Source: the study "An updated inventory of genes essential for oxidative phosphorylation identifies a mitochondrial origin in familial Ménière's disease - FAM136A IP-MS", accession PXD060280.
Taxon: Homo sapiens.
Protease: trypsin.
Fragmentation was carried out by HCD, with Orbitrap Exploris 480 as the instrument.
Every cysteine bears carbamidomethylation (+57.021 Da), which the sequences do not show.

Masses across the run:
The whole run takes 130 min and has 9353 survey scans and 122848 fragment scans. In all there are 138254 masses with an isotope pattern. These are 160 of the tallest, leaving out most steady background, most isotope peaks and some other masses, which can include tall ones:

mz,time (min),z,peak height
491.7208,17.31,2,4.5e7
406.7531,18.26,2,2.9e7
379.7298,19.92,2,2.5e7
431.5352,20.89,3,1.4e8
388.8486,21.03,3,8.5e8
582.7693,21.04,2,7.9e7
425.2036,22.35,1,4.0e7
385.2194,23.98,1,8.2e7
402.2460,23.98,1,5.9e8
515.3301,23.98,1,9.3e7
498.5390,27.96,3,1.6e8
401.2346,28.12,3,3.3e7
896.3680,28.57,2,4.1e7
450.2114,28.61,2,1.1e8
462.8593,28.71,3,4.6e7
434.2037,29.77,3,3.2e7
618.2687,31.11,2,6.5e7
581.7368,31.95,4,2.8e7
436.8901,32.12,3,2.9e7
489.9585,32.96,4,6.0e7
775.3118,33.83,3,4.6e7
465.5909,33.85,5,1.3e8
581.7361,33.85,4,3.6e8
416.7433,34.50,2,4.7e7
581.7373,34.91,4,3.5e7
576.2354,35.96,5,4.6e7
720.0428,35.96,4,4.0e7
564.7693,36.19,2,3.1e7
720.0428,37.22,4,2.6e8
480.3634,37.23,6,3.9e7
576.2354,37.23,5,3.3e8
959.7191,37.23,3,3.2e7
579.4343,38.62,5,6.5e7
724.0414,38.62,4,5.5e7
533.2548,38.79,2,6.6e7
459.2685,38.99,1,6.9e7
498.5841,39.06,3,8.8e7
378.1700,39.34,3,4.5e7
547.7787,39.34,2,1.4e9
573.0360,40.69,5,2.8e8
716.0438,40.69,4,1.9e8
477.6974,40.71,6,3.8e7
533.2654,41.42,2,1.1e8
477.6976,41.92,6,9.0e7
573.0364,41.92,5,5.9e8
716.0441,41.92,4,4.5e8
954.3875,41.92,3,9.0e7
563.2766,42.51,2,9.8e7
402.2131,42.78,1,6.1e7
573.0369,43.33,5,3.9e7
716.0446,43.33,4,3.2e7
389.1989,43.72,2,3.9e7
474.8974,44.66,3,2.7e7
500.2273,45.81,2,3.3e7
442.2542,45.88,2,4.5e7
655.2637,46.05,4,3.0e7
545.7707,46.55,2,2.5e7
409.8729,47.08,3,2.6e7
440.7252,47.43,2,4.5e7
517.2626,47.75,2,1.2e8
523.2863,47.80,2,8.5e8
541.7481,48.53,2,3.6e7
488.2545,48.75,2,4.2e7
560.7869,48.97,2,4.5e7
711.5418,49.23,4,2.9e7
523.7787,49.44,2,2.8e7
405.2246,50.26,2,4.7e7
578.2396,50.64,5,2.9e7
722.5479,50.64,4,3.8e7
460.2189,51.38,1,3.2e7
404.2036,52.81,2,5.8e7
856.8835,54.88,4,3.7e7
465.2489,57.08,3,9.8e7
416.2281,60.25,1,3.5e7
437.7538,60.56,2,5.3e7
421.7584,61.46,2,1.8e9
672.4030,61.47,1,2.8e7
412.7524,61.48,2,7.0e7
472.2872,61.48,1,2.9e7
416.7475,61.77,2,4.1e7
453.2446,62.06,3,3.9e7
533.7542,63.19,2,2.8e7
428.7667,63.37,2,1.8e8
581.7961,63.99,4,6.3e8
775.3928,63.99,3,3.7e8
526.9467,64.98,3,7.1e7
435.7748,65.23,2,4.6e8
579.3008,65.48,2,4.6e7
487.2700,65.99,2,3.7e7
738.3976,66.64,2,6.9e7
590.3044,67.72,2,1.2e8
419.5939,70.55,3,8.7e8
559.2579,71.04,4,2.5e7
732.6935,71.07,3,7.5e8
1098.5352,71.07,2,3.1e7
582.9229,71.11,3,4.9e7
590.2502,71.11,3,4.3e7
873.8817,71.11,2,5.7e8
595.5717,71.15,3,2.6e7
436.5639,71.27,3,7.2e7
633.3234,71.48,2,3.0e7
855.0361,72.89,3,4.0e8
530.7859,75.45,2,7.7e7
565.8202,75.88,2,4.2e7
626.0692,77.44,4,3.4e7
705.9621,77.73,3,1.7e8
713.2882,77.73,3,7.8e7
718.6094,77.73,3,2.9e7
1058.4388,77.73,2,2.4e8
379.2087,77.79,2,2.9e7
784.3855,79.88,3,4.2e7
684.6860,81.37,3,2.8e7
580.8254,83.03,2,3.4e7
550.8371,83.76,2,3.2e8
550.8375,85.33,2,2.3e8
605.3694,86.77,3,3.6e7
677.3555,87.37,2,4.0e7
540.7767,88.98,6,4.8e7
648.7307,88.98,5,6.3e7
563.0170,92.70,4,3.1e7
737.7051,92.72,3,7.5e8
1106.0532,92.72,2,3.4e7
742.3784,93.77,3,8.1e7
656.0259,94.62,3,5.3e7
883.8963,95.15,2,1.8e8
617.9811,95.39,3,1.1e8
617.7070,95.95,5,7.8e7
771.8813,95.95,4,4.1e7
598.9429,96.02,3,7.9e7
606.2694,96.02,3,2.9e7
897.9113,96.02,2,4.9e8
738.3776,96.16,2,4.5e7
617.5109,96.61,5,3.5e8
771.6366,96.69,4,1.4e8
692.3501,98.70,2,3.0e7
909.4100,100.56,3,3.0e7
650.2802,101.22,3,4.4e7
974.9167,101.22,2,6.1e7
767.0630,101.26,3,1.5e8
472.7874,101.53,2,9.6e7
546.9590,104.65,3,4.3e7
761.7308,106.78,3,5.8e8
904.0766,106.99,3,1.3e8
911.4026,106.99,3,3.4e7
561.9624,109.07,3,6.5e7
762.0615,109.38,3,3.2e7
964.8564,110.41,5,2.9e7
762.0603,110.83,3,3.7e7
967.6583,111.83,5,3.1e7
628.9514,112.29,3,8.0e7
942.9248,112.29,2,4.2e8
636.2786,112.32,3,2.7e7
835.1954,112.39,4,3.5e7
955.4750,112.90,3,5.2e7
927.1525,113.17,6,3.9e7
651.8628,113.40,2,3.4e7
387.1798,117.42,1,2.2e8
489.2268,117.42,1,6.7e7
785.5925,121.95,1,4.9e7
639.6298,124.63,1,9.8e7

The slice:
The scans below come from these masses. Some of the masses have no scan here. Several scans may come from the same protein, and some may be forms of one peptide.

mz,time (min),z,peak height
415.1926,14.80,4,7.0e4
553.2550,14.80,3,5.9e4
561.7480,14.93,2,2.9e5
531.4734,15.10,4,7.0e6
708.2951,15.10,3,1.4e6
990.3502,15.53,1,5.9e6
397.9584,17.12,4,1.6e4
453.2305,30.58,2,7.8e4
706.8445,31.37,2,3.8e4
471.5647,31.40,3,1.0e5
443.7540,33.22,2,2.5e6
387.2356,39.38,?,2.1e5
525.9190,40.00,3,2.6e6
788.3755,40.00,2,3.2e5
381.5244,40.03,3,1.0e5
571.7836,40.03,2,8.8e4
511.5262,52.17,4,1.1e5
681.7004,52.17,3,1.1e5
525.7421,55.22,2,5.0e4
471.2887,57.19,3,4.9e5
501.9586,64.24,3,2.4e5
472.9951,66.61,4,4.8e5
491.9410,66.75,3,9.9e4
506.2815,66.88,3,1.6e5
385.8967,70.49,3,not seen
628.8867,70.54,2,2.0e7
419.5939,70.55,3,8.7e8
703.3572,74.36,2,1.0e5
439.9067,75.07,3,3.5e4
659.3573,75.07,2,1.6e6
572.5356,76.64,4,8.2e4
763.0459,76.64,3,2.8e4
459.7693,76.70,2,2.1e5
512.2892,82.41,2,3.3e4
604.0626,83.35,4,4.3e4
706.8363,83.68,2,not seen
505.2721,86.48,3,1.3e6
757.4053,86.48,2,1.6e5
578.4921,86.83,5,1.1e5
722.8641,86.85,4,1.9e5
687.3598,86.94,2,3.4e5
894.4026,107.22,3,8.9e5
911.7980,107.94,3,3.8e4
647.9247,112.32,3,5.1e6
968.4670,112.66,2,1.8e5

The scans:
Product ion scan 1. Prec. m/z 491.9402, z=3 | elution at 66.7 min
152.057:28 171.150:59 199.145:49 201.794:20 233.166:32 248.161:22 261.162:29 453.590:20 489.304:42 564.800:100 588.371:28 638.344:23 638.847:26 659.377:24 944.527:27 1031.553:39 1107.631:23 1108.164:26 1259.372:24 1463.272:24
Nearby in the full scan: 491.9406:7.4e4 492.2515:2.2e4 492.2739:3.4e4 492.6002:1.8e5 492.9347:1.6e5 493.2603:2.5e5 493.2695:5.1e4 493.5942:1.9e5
Matched peaks: 171.150 (a2) | 199.145 (b2) | 564.800 (y10 2+) | 638.344 (y11 2+) | 638.847 (y11 2+ isotope) | 659.377 (y5) | 944.527 (y8) | 1031.553 (y9)
Proposed peptide: VVFPSGEVVEQKR
Confidence: 90%

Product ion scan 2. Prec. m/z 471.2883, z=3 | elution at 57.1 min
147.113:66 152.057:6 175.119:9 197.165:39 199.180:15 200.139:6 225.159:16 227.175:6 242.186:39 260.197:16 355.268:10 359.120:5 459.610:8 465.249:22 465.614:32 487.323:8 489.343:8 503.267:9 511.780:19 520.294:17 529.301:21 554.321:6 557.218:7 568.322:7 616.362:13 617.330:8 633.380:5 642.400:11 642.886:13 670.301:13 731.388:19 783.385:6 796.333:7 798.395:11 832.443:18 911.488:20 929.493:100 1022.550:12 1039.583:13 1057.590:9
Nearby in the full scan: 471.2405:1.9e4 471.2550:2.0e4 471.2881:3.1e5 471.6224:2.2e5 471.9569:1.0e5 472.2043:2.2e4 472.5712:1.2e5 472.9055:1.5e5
Matched peaks: 147.113 (y1) | 199.180 (int. IL-CO) | 225.159 (b2-NH3) | 227.175 (int. IL) | 242.186 (b2) | 260.197 (y2) | 355.268 (b3) | 359.120 (int. DEN) | 465.249 (y8 2+) | 465.614 (prec-NH3 3+) | 487.323 (y4) | 511.780 (b9-NH3 2+) | 520.294 (b9 2+) | 529.301 (y9 2+) | 557.218 (int. PTDEN) | 568.322 (b10-NH3 2+) | 616.362 (y5) | 633.380 (b11 2+) | 670.301 (int. PTDENL) | 731.388 (y6) | 832.443 (y7) | 911.488 (y8-H2O) | 929.493 (y8) | 1022.550 (b9-NH3) | 1039.583 (b9) | 1057.590 (y9)
Proposed peptide: KILKPTDENLLK
Confidence: 99%

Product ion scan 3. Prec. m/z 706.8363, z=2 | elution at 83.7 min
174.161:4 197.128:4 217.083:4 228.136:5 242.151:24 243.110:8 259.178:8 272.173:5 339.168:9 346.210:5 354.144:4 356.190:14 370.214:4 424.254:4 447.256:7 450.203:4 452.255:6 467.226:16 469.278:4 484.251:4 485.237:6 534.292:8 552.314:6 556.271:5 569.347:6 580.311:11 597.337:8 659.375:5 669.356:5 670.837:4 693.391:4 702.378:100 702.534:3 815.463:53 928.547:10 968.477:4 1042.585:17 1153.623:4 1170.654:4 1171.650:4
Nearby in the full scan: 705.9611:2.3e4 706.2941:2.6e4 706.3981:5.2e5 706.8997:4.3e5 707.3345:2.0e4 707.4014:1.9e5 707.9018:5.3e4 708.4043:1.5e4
Matched peaks: -
Proposed peptide: not identified

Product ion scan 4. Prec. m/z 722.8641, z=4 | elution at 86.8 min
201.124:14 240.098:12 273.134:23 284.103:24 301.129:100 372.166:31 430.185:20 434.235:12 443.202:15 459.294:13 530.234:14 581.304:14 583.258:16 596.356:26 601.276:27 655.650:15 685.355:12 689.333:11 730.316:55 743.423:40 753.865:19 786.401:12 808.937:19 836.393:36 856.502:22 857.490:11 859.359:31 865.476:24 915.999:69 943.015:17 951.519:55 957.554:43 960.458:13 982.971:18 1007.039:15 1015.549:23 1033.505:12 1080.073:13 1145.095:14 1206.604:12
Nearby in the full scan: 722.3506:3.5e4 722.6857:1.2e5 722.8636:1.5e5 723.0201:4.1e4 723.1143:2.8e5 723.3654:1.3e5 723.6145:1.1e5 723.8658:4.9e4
Matched peaks: 273.134 (a2) | 301.129 (b2) | 372.166 (b3) | 430.185 (b8 2+) | 443.202 (b4) | 459.294 (y4) | 530.234 (b5) | 583.258 (b6-H2O) | 596.356 (y5) | 601.276 (b6) | 730.316 (b7) | 743.423 (y6) | 808.937 (y13 2+) | 836.393 (b15 2+) | 856.502 (y7) | 859.359 (b8) | 865.476 (y14 2+) | 915.999 (y15 2+) | 943.015 (y16-NH3 2+) | 951.519 (y16 2+) | 957.554 (y8) | 1007.039 (y17-NH3 2+) | 1015.549 (y17 2+) | 1080.073 (y18 2+)
Proposed peptide: YHAASAEEQATIERNPYTIFHQALK
Confidence: 99%

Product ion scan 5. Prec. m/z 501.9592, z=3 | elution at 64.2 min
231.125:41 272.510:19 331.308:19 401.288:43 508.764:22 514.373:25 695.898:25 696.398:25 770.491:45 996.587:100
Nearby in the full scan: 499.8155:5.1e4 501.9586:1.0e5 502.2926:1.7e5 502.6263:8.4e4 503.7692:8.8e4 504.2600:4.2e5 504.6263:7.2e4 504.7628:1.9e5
Matched peaks: 401.288 (y3) | 514.373 (y4) | 695.898 (y12 2+) | 696.398 (y12 2+ isotope) | 770.491 (y7) | 996.587 (y9)
Proposed peptide: IEKHPEAANLLLR
Confidence: 90%

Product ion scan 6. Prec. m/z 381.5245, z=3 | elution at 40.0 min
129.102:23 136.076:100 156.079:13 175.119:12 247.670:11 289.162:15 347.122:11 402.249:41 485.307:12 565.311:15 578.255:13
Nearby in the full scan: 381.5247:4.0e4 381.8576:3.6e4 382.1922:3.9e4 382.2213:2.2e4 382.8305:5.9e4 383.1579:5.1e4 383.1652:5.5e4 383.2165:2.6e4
Matched peaks: 136.076 (imm. Y) | 175.119 (y1) | 289.162 (y2) | 402.249 (y3) | 565.311 (y4) | 578.255 (b5)
Proposed peptide: KGDNYYLNR
Confidence: 99%

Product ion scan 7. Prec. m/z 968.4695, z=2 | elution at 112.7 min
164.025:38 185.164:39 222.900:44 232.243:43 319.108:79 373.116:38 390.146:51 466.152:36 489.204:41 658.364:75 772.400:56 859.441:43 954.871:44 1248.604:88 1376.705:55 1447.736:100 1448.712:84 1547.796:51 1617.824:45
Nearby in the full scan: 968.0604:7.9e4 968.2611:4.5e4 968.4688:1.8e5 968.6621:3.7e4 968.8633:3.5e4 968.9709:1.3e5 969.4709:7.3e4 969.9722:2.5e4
Matched peaks: 319.108 (b3) | 373.116 (b4-NH3) | 390.146 (b4) | 489.204 (b5) | 658.364 (y5) | 772.400 (y6) | 859.441 (y7) | 1248.604 (y10) | 1376.705 (y11) | 1447.736 (y12) | 1617.824 (y14)
Proposed peptide: NGM(+15.99)AVAQFLESNPWVEK
Confidence: 99%

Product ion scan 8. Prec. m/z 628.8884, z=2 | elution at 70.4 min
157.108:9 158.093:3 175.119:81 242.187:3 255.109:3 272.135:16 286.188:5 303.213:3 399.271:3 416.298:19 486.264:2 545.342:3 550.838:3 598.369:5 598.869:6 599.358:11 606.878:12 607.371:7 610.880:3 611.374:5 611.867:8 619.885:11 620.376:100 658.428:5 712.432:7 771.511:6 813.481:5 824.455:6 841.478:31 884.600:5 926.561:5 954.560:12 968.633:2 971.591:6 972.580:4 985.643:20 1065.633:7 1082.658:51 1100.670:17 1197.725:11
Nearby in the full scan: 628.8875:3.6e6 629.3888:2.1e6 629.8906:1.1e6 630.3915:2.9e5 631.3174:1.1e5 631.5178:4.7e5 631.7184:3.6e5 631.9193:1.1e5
Matched peaks: 157.108 (y1-H2O) | 158.093 (y1-NH3) | 175.119 (y1) | 242.187 (b2) | 286.188 (y2-NH3) | 303.213 (y2) | 399.271 (y3-NH3) | 416.298 (y3) | 486.264 (b4) | 545.342 (y4) | 619.885 (prec-H2O 2+) | 620.376 (prec-NH3 2+) | 658.428 (y5) | 712.432 (b6) | 771.511 (y6) | 824.455 (b7-NH3) | 841.478 (b7) | 926.561 (a8) | 954.560 (b8) | 1065.633 (b9-NH3) | 1082.658 (b9)
Proposed peptide: LKN(+0.98)ELLEIKR
Confidence: 85%
Could also be: anything else, probability 15%

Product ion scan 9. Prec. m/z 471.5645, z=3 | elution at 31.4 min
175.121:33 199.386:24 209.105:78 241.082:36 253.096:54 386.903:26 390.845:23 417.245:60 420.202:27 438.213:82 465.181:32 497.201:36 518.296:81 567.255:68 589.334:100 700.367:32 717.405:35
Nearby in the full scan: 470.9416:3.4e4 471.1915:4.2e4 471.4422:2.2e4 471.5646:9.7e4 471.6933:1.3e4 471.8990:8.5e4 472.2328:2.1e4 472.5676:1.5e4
Matched peaks: 175.121 (y1) | 209.105 (b2) | 417.245 (y3) | 420.202 (b5-H2O) | 438.213 (b5) | 518.296 (y4) | 567.255 (b6) | 589.334 (y5) | 700.367 (y6-NH3)
Proposed peptide: HAASAEEQATIER
Confidence: 99%

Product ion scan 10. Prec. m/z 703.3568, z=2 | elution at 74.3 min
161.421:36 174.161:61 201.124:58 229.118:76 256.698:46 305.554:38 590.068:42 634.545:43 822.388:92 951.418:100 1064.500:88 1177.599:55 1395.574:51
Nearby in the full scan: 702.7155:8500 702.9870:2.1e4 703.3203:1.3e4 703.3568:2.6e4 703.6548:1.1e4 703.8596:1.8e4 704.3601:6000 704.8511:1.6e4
Matched peaks: 201.124 (a2) | 229.118 (b2) | 822.388 (y7) | 951.418 (y8) | 1064.500 (y9) | 1177.599 (y10)
Proposed peptide: EVLLEAQDM(+31.99)AVR
Confidence: 35%
Could also be: anything else, probability 65%

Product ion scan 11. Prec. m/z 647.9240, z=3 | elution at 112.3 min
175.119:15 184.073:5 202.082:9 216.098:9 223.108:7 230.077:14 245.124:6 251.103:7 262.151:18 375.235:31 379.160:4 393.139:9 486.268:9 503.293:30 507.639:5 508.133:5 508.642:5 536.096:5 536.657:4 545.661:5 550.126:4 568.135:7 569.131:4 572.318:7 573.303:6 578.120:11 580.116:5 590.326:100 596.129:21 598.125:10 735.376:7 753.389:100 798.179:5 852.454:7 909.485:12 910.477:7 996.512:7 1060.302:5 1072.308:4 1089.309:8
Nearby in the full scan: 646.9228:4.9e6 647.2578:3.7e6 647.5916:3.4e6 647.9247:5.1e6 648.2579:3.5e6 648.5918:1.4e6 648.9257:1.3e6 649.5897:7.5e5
Matched peaks: -
Proposed peptide: unidentified

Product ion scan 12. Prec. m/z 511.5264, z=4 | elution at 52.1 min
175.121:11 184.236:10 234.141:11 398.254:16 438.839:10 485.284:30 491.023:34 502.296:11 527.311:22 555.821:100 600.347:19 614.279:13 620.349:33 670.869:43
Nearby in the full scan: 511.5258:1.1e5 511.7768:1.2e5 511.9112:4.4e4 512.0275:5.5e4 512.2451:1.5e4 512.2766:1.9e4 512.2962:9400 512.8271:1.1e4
Matched peaks: 175.121 (y1) | 234.141 (b4-H2O 2+) | 398.254 (b3) | 485.284 (b4) | 527.311 (y9 2+) | 555.821 (y10 2+) | 620.349 (y11 2+) | 670.869 (y12 2+)
Proposed peptide: RLQSAM(+15.99)TEGGVVLREPQR
Confidence: 90%

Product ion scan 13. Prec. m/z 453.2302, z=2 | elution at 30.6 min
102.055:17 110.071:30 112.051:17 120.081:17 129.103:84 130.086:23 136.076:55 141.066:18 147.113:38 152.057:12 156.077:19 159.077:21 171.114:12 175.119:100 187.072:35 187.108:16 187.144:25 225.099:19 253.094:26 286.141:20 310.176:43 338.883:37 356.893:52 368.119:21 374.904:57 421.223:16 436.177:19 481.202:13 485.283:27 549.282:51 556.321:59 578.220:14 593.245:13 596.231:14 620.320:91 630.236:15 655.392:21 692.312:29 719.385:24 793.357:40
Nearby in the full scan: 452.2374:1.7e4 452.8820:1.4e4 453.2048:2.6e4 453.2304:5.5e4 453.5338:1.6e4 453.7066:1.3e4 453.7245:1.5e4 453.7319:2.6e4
Matched peaks: 159.077 (a2) | 175.119 (y1) | 187.072 (b2) | 286.141 (b3) | 421.223 (y3) | 485.283 (y4-CH4SO) | 549.282 (y4) | 556.321 (y5-CH4SO) | 620.320 (y5) | 655.392 (y6-CH4SO) | 719.385 (y6)
Proposed peptide: ADVAQM(+15.99)VR
Confidence: 99%

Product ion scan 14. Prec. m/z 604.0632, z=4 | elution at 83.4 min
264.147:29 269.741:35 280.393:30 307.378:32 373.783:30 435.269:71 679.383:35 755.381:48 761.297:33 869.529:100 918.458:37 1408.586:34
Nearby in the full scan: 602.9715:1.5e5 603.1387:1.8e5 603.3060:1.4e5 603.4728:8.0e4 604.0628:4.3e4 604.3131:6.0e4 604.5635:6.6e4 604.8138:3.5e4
Matched peaks: 435.269 (y7 2+) | 755.381 (b6) | 869.529 (y7) | 918.458 (b7)
Proposed peptide: QRQNLDYNYYSVPIQIKDR
Confidence: 60%
Could also be: anything else, probability 40%

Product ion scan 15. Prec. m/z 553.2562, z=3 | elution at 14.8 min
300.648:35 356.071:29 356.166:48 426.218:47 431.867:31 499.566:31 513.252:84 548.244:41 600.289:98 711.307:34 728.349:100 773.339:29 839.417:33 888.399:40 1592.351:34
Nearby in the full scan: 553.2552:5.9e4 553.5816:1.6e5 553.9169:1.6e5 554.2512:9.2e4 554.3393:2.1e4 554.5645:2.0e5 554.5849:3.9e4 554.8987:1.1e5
Matched peaks: 300.648 (y6 2+) | 356.166 (y7-NH3 2+) | 426.218 (y4) | 513.252 (y5) | 600.289 (y6) | 728.349 (y7)
Proposed peptide: YGQHGSGSRQSSGHGR
Confidence: 90%

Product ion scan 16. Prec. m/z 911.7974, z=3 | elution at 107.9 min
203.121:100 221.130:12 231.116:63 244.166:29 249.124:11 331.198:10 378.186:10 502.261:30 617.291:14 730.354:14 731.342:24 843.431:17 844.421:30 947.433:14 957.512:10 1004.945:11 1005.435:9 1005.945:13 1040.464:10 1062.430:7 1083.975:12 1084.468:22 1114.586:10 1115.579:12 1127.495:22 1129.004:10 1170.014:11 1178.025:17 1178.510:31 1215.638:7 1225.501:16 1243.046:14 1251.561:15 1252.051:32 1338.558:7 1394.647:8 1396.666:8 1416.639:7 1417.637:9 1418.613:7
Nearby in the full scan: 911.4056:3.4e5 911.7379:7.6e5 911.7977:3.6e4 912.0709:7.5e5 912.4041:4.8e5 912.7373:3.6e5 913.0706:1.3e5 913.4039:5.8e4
Matched peaks: -
Proposed peptide: unidentified

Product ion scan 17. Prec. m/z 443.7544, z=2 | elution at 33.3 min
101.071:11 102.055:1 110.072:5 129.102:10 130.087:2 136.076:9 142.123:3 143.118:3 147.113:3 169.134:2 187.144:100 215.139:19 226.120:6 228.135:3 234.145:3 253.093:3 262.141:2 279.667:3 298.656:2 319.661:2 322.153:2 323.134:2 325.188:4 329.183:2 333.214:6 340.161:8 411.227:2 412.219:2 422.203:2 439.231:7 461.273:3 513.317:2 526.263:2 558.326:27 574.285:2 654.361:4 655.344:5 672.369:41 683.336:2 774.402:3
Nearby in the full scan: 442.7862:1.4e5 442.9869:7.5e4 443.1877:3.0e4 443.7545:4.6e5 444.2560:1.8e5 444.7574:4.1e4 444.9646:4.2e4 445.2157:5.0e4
Matched peaks: 101.071 (imm. Q) | 129.102 (y1-H2O) | 130.087 (y1-NH3) | 147.113 (y1) | 187.144 (a2) | 215.139 (b2) | 226.120 (int. PQ) | 228.135 (int. IN) | 234.145 (y2) | 279.667 (y5 2+) | 325.188 (int. INP) | 329.183 (b3) | 333.214 (y3) | 340.161 (int. NPQ) | 412.219 (int. PQVS) | 439.231 (int. NPQV) | 461.273 (y4) | 558.326 (y5) | 654.361 (y6-H2O) | 655.344 (y6-NH3) | 672.369 (y6)
Proposed peptide: TINPQVSK
Confidence: 99%

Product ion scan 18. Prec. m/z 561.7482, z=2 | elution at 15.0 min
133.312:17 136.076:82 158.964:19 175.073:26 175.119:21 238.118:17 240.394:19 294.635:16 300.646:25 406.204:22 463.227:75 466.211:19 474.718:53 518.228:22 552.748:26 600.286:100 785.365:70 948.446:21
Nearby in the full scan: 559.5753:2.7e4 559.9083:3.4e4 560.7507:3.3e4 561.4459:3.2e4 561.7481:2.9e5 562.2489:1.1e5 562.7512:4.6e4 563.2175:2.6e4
Matched peaks: 136.076 (imm. Y) | 175.073 (b2) | 175.119 (y1) | 300.646 (y6 2+) | 406.204 (y4) | 463.227 (y5) | 466.211 (y9-NH3 2+) | 474.718 (y9 2+) | 518.228 (y10 2+) | 552.748 (prec-H2O 2+) | 600.286 (y6) | 785.365 (y8)
Proposed peptide: SSYGQHGSGSR
Confidence: 99%

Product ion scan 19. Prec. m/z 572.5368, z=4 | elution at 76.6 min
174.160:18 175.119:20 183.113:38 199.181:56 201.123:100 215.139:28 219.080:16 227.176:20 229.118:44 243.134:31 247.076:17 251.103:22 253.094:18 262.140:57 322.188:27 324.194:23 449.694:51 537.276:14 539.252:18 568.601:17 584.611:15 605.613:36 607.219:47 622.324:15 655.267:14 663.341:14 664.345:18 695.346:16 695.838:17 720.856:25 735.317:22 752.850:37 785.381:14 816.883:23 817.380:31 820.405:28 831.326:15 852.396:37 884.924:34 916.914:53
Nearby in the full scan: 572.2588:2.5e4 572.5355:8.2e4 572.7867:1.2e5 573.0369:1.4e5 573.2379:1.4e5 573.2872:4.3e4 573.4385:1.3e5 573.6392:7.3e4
Matched peaks: 175.119 (y1) | 201.123 (a2) | 229.118 (b2) | 322.188 (y2) | 324.194 (b3-H2O) | 568.601 (y14 3+) | 663.341 (y11-CH4SO 2+) | 664.345 (y5) | 695.346 (y11 2+) | 720.856 (y12-CH4SO 2+) | 752.850 (y12 2+) | 816.883 (y13 2+) | 817.380 (y13 2+ isotope) | 820.405 (y14-CH4SO 2+) | 852.396 (y14 2+) | 884.924 (y15-CH4SO 2+) | 916.914 (y15 2+)
Proposed peptide: EVLLEAQDM(+15.99)AVRDHNVEFR
Confidence: 99%

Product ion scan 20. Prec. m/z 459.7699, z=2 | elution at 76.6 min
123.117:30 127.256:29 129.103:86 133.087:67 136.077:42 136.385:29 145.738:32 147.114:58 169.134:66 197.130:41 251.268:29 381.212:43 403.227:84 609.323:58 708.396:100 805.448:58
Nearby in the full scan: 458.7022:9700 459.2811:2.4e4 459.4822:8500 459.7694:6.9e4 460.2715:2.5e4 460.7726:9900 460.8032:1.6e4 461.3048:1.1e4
Matched peaks: -
Proposed peptide: unknown

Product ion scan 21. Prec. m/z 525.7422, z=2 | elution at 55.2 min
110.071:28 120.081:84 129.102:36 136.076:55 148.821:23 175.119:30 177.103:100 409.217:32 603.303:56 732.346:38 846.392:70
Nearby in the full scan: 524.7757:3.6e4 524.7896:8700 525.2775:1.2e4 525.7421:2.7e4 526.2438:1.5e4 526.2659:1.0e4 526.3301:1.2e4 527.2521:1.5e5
Matched peaks: 110.071 (imm. H) | 120.081 (imm. F) | 175.119 (y1) | 177.103 (a2) | 409.217 (y3) | 603.303 (y5) | 732.346 (y6) | 846.392 (y7)
Proposed peptide: GFNEGHSFR
Confidence: 99%

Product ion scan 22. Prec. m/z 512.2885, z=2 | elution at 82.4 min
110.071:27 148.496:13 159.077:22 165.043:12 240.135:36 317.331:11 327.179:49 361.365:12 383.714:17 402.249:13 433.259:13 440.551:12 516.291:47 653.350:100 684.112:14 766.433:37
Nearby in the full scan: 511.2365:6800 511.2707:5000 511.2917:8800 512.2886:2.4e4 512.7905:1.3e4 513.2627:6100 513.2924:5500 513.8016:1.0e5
Matched peaks: 110.071 (imm. H) | 159.077 (b2) | 240.135 (b3-H2O) | 327.179 (y6 2+) | 402.249 (y4) | 433.259 (y8 2+) | 516.291 (y5) | 653.350 (y6) | 766.433 (y7)
Proposed peptide: ASVLHNGLGR
Confidence: 99%

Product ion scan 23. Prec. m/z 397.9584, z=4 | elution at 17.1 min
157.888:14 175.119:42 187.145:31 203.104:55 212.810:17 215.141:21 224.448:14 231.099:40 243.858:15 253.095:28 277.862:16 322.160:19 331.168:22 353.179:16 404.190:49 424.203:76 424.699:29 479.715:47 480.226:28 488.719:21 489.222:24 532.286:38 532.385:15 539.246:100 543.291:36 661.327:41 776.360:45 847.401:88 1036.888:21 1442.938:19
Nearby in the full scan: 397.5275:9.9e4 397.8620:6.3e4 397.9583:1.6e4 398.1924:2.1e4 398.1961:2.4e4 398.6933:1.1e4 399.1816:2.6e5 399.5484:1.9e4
Matched peaks: 175.119 (y1) | 187.145 (int. IT-CO) | 203.104 (int. TE-CO) | 215.141 (int. IT) | 231.099 (int. TE) | 322.160 (y5-H2O 2+) | 331.168 (y5 2+) | 404.190 (y3) | 424.203 (y7 2+) | 479.715 (y8-H2O 2+) | 488.719 (y8 2+) | 489.222 (y8 2+ isotope) | 532.286 (y4) | 539.246 (y9 2+) | 661.327 (y5) | 776.360 (y6) | 847.401 (y7)
Proposed peptide: LGARITEADEKNDR selected as M+1
Confidence: 99%

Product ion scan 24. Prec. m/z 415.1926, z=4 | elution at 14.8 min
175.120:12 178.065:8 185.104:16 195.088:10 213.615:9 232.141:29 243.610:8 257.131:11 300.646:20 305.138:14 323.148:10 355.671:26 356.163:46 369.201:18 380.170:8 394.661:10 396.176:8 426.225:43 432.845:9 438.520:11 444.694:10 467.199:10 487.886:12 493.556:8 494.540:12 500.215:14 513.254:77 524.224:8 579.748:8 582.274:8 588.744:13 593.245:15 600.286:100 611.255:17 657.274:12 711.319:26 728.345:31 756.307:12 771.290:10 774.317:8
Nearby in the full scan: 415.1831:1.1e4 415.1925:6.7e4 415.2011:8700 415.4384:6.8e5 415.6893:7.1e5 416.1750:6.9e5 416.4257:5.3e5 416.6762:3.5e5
Same neutral mass as scan 15, at another charge and at about the same time. Shared peaks include that scan's y4, y5, y6, y6 2+ and y7.
Matched peaks: 175.120 (y1) | 185.104 (y3 2+) | 195.088 (int. HG) | 213.615 (y4 2+) | 232.141 (y2) | 243.610 (b4 2+) | 257.131 (y5 2+) | 300.646 (y6 2+) | 323.148 (int. GQH) | 355.671 (y7-H2O 2+) | 356.163 (y7-NH3 2+) | 369.201 (y3) | 380.170 (int. GQHG) | 426.225 (y4) | 513.254 (y5) | 582.274 (y6-H2O) | 600.286 (y6) | 711.319 (y7-NH3) | 728.345 (y7) | 756.307 (b8-H2O) | 774.317 (b8)
Proposed peptide: YGQHGSGSRQSSGHGR
Confidence: 99%

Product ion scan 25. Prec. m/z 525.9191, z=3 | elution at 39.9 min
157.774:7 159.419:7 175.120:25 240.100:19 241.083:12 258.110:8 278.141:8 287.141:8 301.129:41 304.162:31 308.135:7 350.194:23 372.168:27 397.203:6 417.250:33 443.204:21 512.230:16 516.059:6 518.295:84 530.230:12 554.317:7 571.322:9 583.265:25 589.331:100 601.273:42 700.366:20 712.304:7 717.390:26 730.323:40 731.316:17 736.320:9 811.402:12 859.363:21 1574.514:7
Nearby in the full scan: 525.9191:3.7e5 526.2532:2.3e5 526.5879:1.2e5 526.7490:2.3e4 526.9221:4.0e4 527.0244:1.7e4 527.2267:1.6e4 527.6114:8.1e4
Against scan 9, the neutral mass is about 163.06 Da heavier. Recurring here: that scan's y1, y3, y4 and y5. Shifted by that mass: scan 9's b2 to 372.168 (b3 here), b5 to 601.273 (b6 here), b6 to 730.323 (b7 here).
Matched peaks: 175.120 (y1) | 240.100 (int. EQ-H2O) | 258.110 (int. EQ) | 301.129 (b2) | 304.162 (y2) | 350.194 (y6-H2O 2+) | 372.168 (b3) | 417.250 (y3) | 443.204 (b4) | 512.230 (b5-H2O) | 518.295 (y4) | 530.230 (b5) | 571.322 (y5-H2O) | 583.265 (b6-H2O) | 589.331 (y5) | 601.273 (b6) | 700.366 (y6-NH3) | 712.304 (b7-H2O) | 717.390 (y6) | 730.323 (b7) | 859.363 (b8)
Proposed peptide: YHAASAEEQATIER
Confidence: 99%

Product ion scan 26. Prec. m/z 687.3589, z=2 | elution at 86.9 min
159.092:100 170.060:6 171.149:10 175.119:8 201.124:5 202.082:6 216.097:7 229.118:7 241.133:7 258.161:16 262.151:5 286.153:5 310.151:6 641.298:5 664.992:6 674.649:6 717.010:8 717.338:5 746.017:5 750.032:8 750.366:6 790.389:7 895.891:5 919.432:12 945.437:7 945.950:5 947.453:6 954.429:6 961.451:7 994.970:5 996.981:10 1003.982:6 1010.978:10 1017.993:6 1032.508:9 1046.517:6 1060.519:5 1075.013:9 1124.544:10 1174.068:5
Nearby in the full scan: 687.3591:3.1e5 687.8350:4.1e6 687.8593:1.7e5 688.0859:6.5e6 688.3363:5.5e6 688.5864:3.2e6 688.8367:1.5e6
Matched peaks: 175.119 (y1) | 201.124 (a2) | 229.118 (b2) | 790.389 (y7) | 919.432 (y8) | 1032.508 (y9)
Proposed peptide: EVLLEAQDMAVR
Confidence: 90%

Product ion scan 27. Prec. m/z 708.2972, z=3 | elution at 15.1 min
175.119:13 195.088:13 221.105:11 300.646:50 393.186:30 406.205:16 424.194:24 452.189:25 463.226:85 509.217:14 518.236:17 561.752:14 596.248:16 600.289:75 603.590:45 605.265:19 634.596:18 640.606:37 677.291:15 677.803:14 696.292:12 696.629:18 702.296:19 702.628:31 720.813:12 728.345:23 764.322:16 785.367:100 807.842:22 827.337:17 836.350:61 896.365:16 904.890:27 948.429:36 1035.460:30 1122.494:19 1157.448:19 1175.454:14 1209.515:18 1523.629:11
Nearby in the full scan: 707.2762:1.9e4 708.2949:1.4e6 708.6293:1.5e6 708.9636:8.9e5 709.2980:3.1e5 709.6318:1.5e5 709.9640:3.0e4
Relative to scan 18, this peptide measures about 1000.39 Da heavier. The peaks in common include that scan's y1, y4, y5, y6, y6 2+, y8 and y10 2+. Shifted by that mass: scan 18's b2 to 1175.454 (b13 here).
Matched peaks: 175.119 (y1) | 195.088 (int. HG) | 300.646 (y6 2+) | 393.186 (y8 2+) | 406.205 (y4) | 424.194 (a4) | 452.189 (b4) | 463.226 (y5) | 509.217 (b5) | 518.236 (y10 2+) | 561.752 (y11 2+) | 596.248 (b6) | 600.289 (y6) | 603.590 (y19 3+) | 605.265 (y12 2+) | 677.291 (y14 2+) | 702.296 (prec-H2O 3+) | 702.628 (prec-NH3 3+) | 720.813 (y15 2+) | 728.345 (y7) | 764.322 (y16 2+) | 785.367 (y8) | 807.842 (y17 2+) | 827.337 (b9) | 836.350 (y18 2+) | 896.365 (b10-H2O) | 904.890 (y19 2+) | 948.429 (y9) | 1035.460 (y10) | 1122.494 (y11) | 1157.448 (b13-H2O) | 1175.454 (b13) | 1209.515 (y12)
Proposed peptide: GEQHGSSSGSSSSYGQHGSGSR
Confidence: 99%

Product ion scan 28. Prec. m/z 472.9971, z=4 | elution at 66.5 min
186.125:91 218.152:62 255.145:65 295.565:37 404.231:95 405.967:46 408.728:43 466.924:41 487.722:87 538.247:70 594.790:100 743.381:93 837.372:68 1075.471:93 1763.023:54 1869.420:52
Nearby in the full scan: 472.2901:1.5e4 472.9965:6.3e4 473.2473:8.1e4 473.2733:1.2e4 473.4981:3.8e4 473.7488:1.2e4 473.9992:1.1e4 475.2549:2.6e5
Matched peaks: 186.125 (int. GK) | 218.152 (y2) | 404.231 (b4) | 487.722 (y8 2+) | 538.247 (y9 2+) | 594.790 (y10 2+) | 743.381 (y13 2+) | 837.372 (y7) | 1075.471 (y9)
Proposed peptide: AGKFPSLLTHNENM(+31.99)VAK
Confidence: 35%
Could also be: anything else, probability 65%

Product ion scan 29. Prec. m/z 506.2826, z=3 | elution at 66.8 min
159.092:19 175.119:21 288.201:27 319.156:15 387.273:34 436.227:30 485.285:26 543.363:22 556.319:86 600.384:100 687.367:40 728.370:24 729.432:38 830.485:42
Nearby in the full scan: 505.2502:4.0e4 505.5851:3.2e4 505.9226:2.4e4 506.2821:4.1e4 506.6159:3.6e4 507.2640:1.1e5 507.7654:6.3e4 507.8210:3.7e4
Matched peaks: 175.119 (y1) | 288.201 (y2) | 387.273 (y3) | 485.285 (b4) | 543.363 (y5) | 556.319 (b5) | 600.384 (y6) | 687.367 (b6) | 729.432 (y7) | 830.485 (y8)
Proposed peptide: RLQSAMTEGGVVLR
Confidence: 99%

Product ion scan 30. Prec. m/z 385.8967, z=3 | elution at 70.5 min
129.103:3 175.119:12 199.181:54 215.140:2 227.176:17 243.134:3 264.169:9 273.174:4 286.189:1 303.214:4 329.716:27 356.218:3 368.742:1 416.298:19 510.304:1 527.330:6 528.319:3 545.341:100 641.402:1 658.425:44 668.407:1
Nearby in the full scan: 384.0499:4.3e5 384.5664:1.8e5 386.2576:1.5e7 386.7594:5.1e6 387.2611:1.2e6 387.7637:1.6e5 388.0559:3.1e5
Matched peaks: 175.119 (y1) | 215.140 (int. LE-CO) | 243.134 (int. LE) | 264.169 (y4-H2O 2+) | 273.174 (y4 2+) | 329.716 (y5 2+) | 416.298 (y3) | 527.330 (y4-H2O) | 528.319 (y4-NH3) | 545.341 (y4) | 641.402 (y5-NH3) | 658.425 (y5)
Proposed peptide: EPSIALEKLR
Confidence: 85%
Could also be: anything else, probability 15%

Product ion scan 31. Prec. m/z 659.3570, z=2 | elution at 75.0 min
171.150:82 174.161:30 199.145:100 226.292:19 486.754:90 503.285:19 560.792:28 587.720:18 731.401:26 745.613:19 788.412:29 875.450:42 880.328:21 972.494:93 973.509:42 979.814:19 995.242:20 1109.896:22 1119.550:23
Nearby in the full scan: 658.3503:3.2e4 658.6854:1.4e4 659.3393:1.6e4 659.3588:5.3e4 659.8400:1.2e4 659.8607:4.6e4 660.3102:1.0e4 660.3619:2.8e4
Compared with scan 1, this peptide measures about 156.10 Da lighter. Shared peaks include that scan's b2. Moved by the same mass, divided by the ion's charge: that scan's y5 to 503.285 (y4 here), y8 to 788.412 (y7 here), y9 to 875.450 (y8 here), y10 2+ to 486.754 (y9 2+ here).
Matched peaks: 171.150 (a2) | 199.145 (b2) | 486.754 (y9 2+) | 503.285 (y4) | 731.401 (y6) | 788.412 (y7) | 875.450 (y8) | 972.494 (y9) | 1119.550 (y10)
Proposed peptide: VVFPSGEVVEQK
Confidence: 99%

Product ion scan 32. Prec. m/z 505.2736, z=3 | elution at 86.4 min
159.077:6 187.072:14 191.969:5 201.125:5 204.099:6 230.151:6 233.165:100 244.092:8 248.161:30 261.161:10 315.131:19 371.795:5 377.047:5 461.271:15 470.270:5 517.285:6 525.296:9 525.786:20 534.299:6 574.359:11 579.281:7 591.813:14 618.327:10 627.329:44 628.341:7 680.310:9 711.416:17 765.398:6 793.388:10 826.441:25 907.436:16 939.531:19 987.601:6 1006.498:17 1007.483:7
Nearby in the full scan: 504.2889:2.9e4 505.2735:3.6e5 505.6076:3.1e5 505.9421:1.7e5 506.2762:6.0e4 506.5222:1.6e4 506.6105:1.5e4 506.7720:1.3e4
Matched peaks: 159.077 (int. AD-CO) | 187.072 (int. AD) | 201.125 (int. VT) | 230.151 (y2-H2O) | 233.165 (a2) | 244.092 (int. DQ) | 248.161 (y2) | 261.161 (b2) | 315.131 (int. ADQ) | 461.271 (y4) | 470.270 (y8 2+) | 525.296 (y9-H2O 2+) | 525.786 (y9-NH3 2+) | 534.299 (y9 2+) | 574.359 (y5) | 591.813 (y10 2+) | 618.327 (y11-H2O 2+) | 627.329 (y11 2+) | 711.416 (y6) | 826.441 (y7) | 939.531 (y8)
Proposed peptide: FIADQLDHLNVTK
Confidence: 99%

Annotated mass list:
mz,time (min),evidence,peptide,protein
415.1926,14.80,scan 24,YGQHGSGSRQSSGHGR,HRNR
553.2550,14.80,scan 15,YGQHGSGSRQSSGHGR,HRNR
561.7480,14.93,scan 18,SSYGQHGSGSR,HRNR
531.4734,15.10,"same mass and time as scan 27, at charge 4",GEQHGSSSGSSSSYGQHGSGSR,HRNR
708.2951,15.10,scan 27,GEQHGSSSGSSSSYGQHGSGSR,HRNR
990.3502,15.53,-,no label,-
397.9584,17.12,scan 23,LGARITEADEKNDR selected as M+1,MRPL46
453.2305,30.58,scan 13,ADVAQM(+15.99)VR,MTERF3
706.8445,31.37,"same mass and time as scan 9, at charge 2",HAASAEEQATIER,MRPS7
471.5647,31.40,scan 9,HAASAEEQATIER,MRPS7
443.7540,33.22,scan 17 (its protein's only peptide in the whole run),TINPQVSK,SCGB2A2 (rests on one peptide)
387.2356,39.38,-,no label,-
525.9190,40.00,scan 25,YHAASAEEQATIER,MRPS7
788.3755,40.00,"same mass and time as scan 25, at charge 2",YHAASAEEQATIER,MRPS7
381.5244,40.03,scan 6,KGDNYYLNR,FARS2
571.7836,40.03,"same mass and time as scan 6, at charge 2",KGDNYYLNR,FARS2
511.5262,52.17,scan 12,RLQSAM(+15.99)TEGGVVLREPQR,MRPL18
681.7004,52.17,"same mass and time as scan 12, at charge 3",RLQSAM(+15.99)TEGGVVLREPQR,MRPL18
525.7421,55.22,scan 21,GFNEGHSFR,MRPL15
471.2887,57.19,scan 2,KILKPTDENLLK,MRPL15
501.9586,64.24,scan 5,IEKHPEAANLLLR,MTERF3
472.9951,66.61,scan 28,AGKFPSLLTHNENM(+31.99)VAK (only a guess),"RPL10A, if the peptide is right"
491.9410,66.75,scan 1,VVFPSGEVVEQKR,MRM3
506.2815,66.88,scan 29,RLQSAMTEGGVVLR,MRPL18
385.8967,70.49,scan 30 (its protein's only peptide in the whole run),EPSIALEKLR,TBC1D13 (rests on one peptide)
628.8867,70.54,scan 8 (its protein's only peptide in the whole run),LKN(+0.98)ELLEIKR,SYTL4 (rests on one peptide)
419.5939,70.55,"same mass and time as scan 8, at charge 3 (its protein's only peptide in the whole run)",LKN(+0.98)ELLEIKR,SYTL4 (rests on one peptide)
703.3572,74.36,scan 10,EVLLEAQDM(+31.99)AVR (only a guess),"MRPL22, if the peptide is right"
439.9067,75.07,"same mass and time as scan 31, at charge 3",VVFPSGEVVEQK,MRM3
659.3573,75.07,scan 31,VVFPSGEVVEQK,MRM3
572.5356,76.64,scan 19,EVLLEAQDM(+15.99)AVRDHNVEFR,MRPL22
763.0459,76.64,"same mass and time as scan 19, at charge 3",EVLLEAQDM(+15.99)AVRDHNVEFR,MRPL22
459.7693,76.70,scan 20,no label,-
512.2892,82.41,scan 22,ASVLHNGLGR,MRPL43
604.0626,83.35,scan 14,QRQNLDYNYYSVPIQIKDR (uncertain),"DSC1, if the peptide is right"
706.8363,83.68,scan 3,no label,-
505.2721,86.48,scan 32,FIADQLDHLNVTK,MRPL57
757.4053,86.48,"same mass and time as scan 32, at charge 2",FIADQLDHLNVTK,MRPL57
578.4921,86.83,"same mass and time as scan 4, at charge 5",YHAASAEEQATIERNPYTIFHQALK,MRPS7
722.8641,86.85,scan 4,YHAASAEEQATIERNPYTIFHQALK,MRPS7
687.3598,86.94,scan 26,EVLLEAQDMAVR,MRPL22
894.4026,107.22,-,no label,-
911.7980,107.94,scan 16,no label,-
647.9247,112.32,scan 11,no label,-
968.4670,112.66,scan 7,NGM(+15.99)AVAQFLESNPWVEK,CTH

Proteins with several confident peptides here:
- Scans 1 and 31: 2 peptides of rRNA methyltransferase 3, mitochondrial (MRM3, Q9HC36). These scans cover residues 40-52 of its 420 residues.
- Scans 2 and 21: 2 peptides of Large ribosomal subunit protein uL15m (MRPL15, Q9P015). These scans cover residues 82-90 and 281-292 of its 296 residues.
- Scans 4, 9 and 25: 3 peptides of Small ribosomal subunit protein uS7m (MRPS7, Q9Y2R9). These scans cover residues 126-150 of its 242 residues.
- Scans 5 and 13: 2 peptides of Transcription termination factor 3, mitochondrial (MTERF3, Q96E29). These scans cover residues 169-181 and 238-245 of its 417 residues.
- Scans 12 and 29: 2 peptides of Large ribosomal subunit protein uL18m (MRPL18, Q9H0U6). These scans cover residues 160-177 of its 180 residues.
- Scans 15, 18, 24 and 27: 3 peptides of Hornerin (HRNR, Q86YZ3). These scans cover residues 281-291, 1219-1234 and 1910-1931 of its 2850 residues.
- Scans 19 and 26: 2 peptides of Large ribosomal subunit protein uL22m (MRPL22, Q9NWU5). These scans cover residues 113-131 of its 206 residues. Scan 10 may belong here too.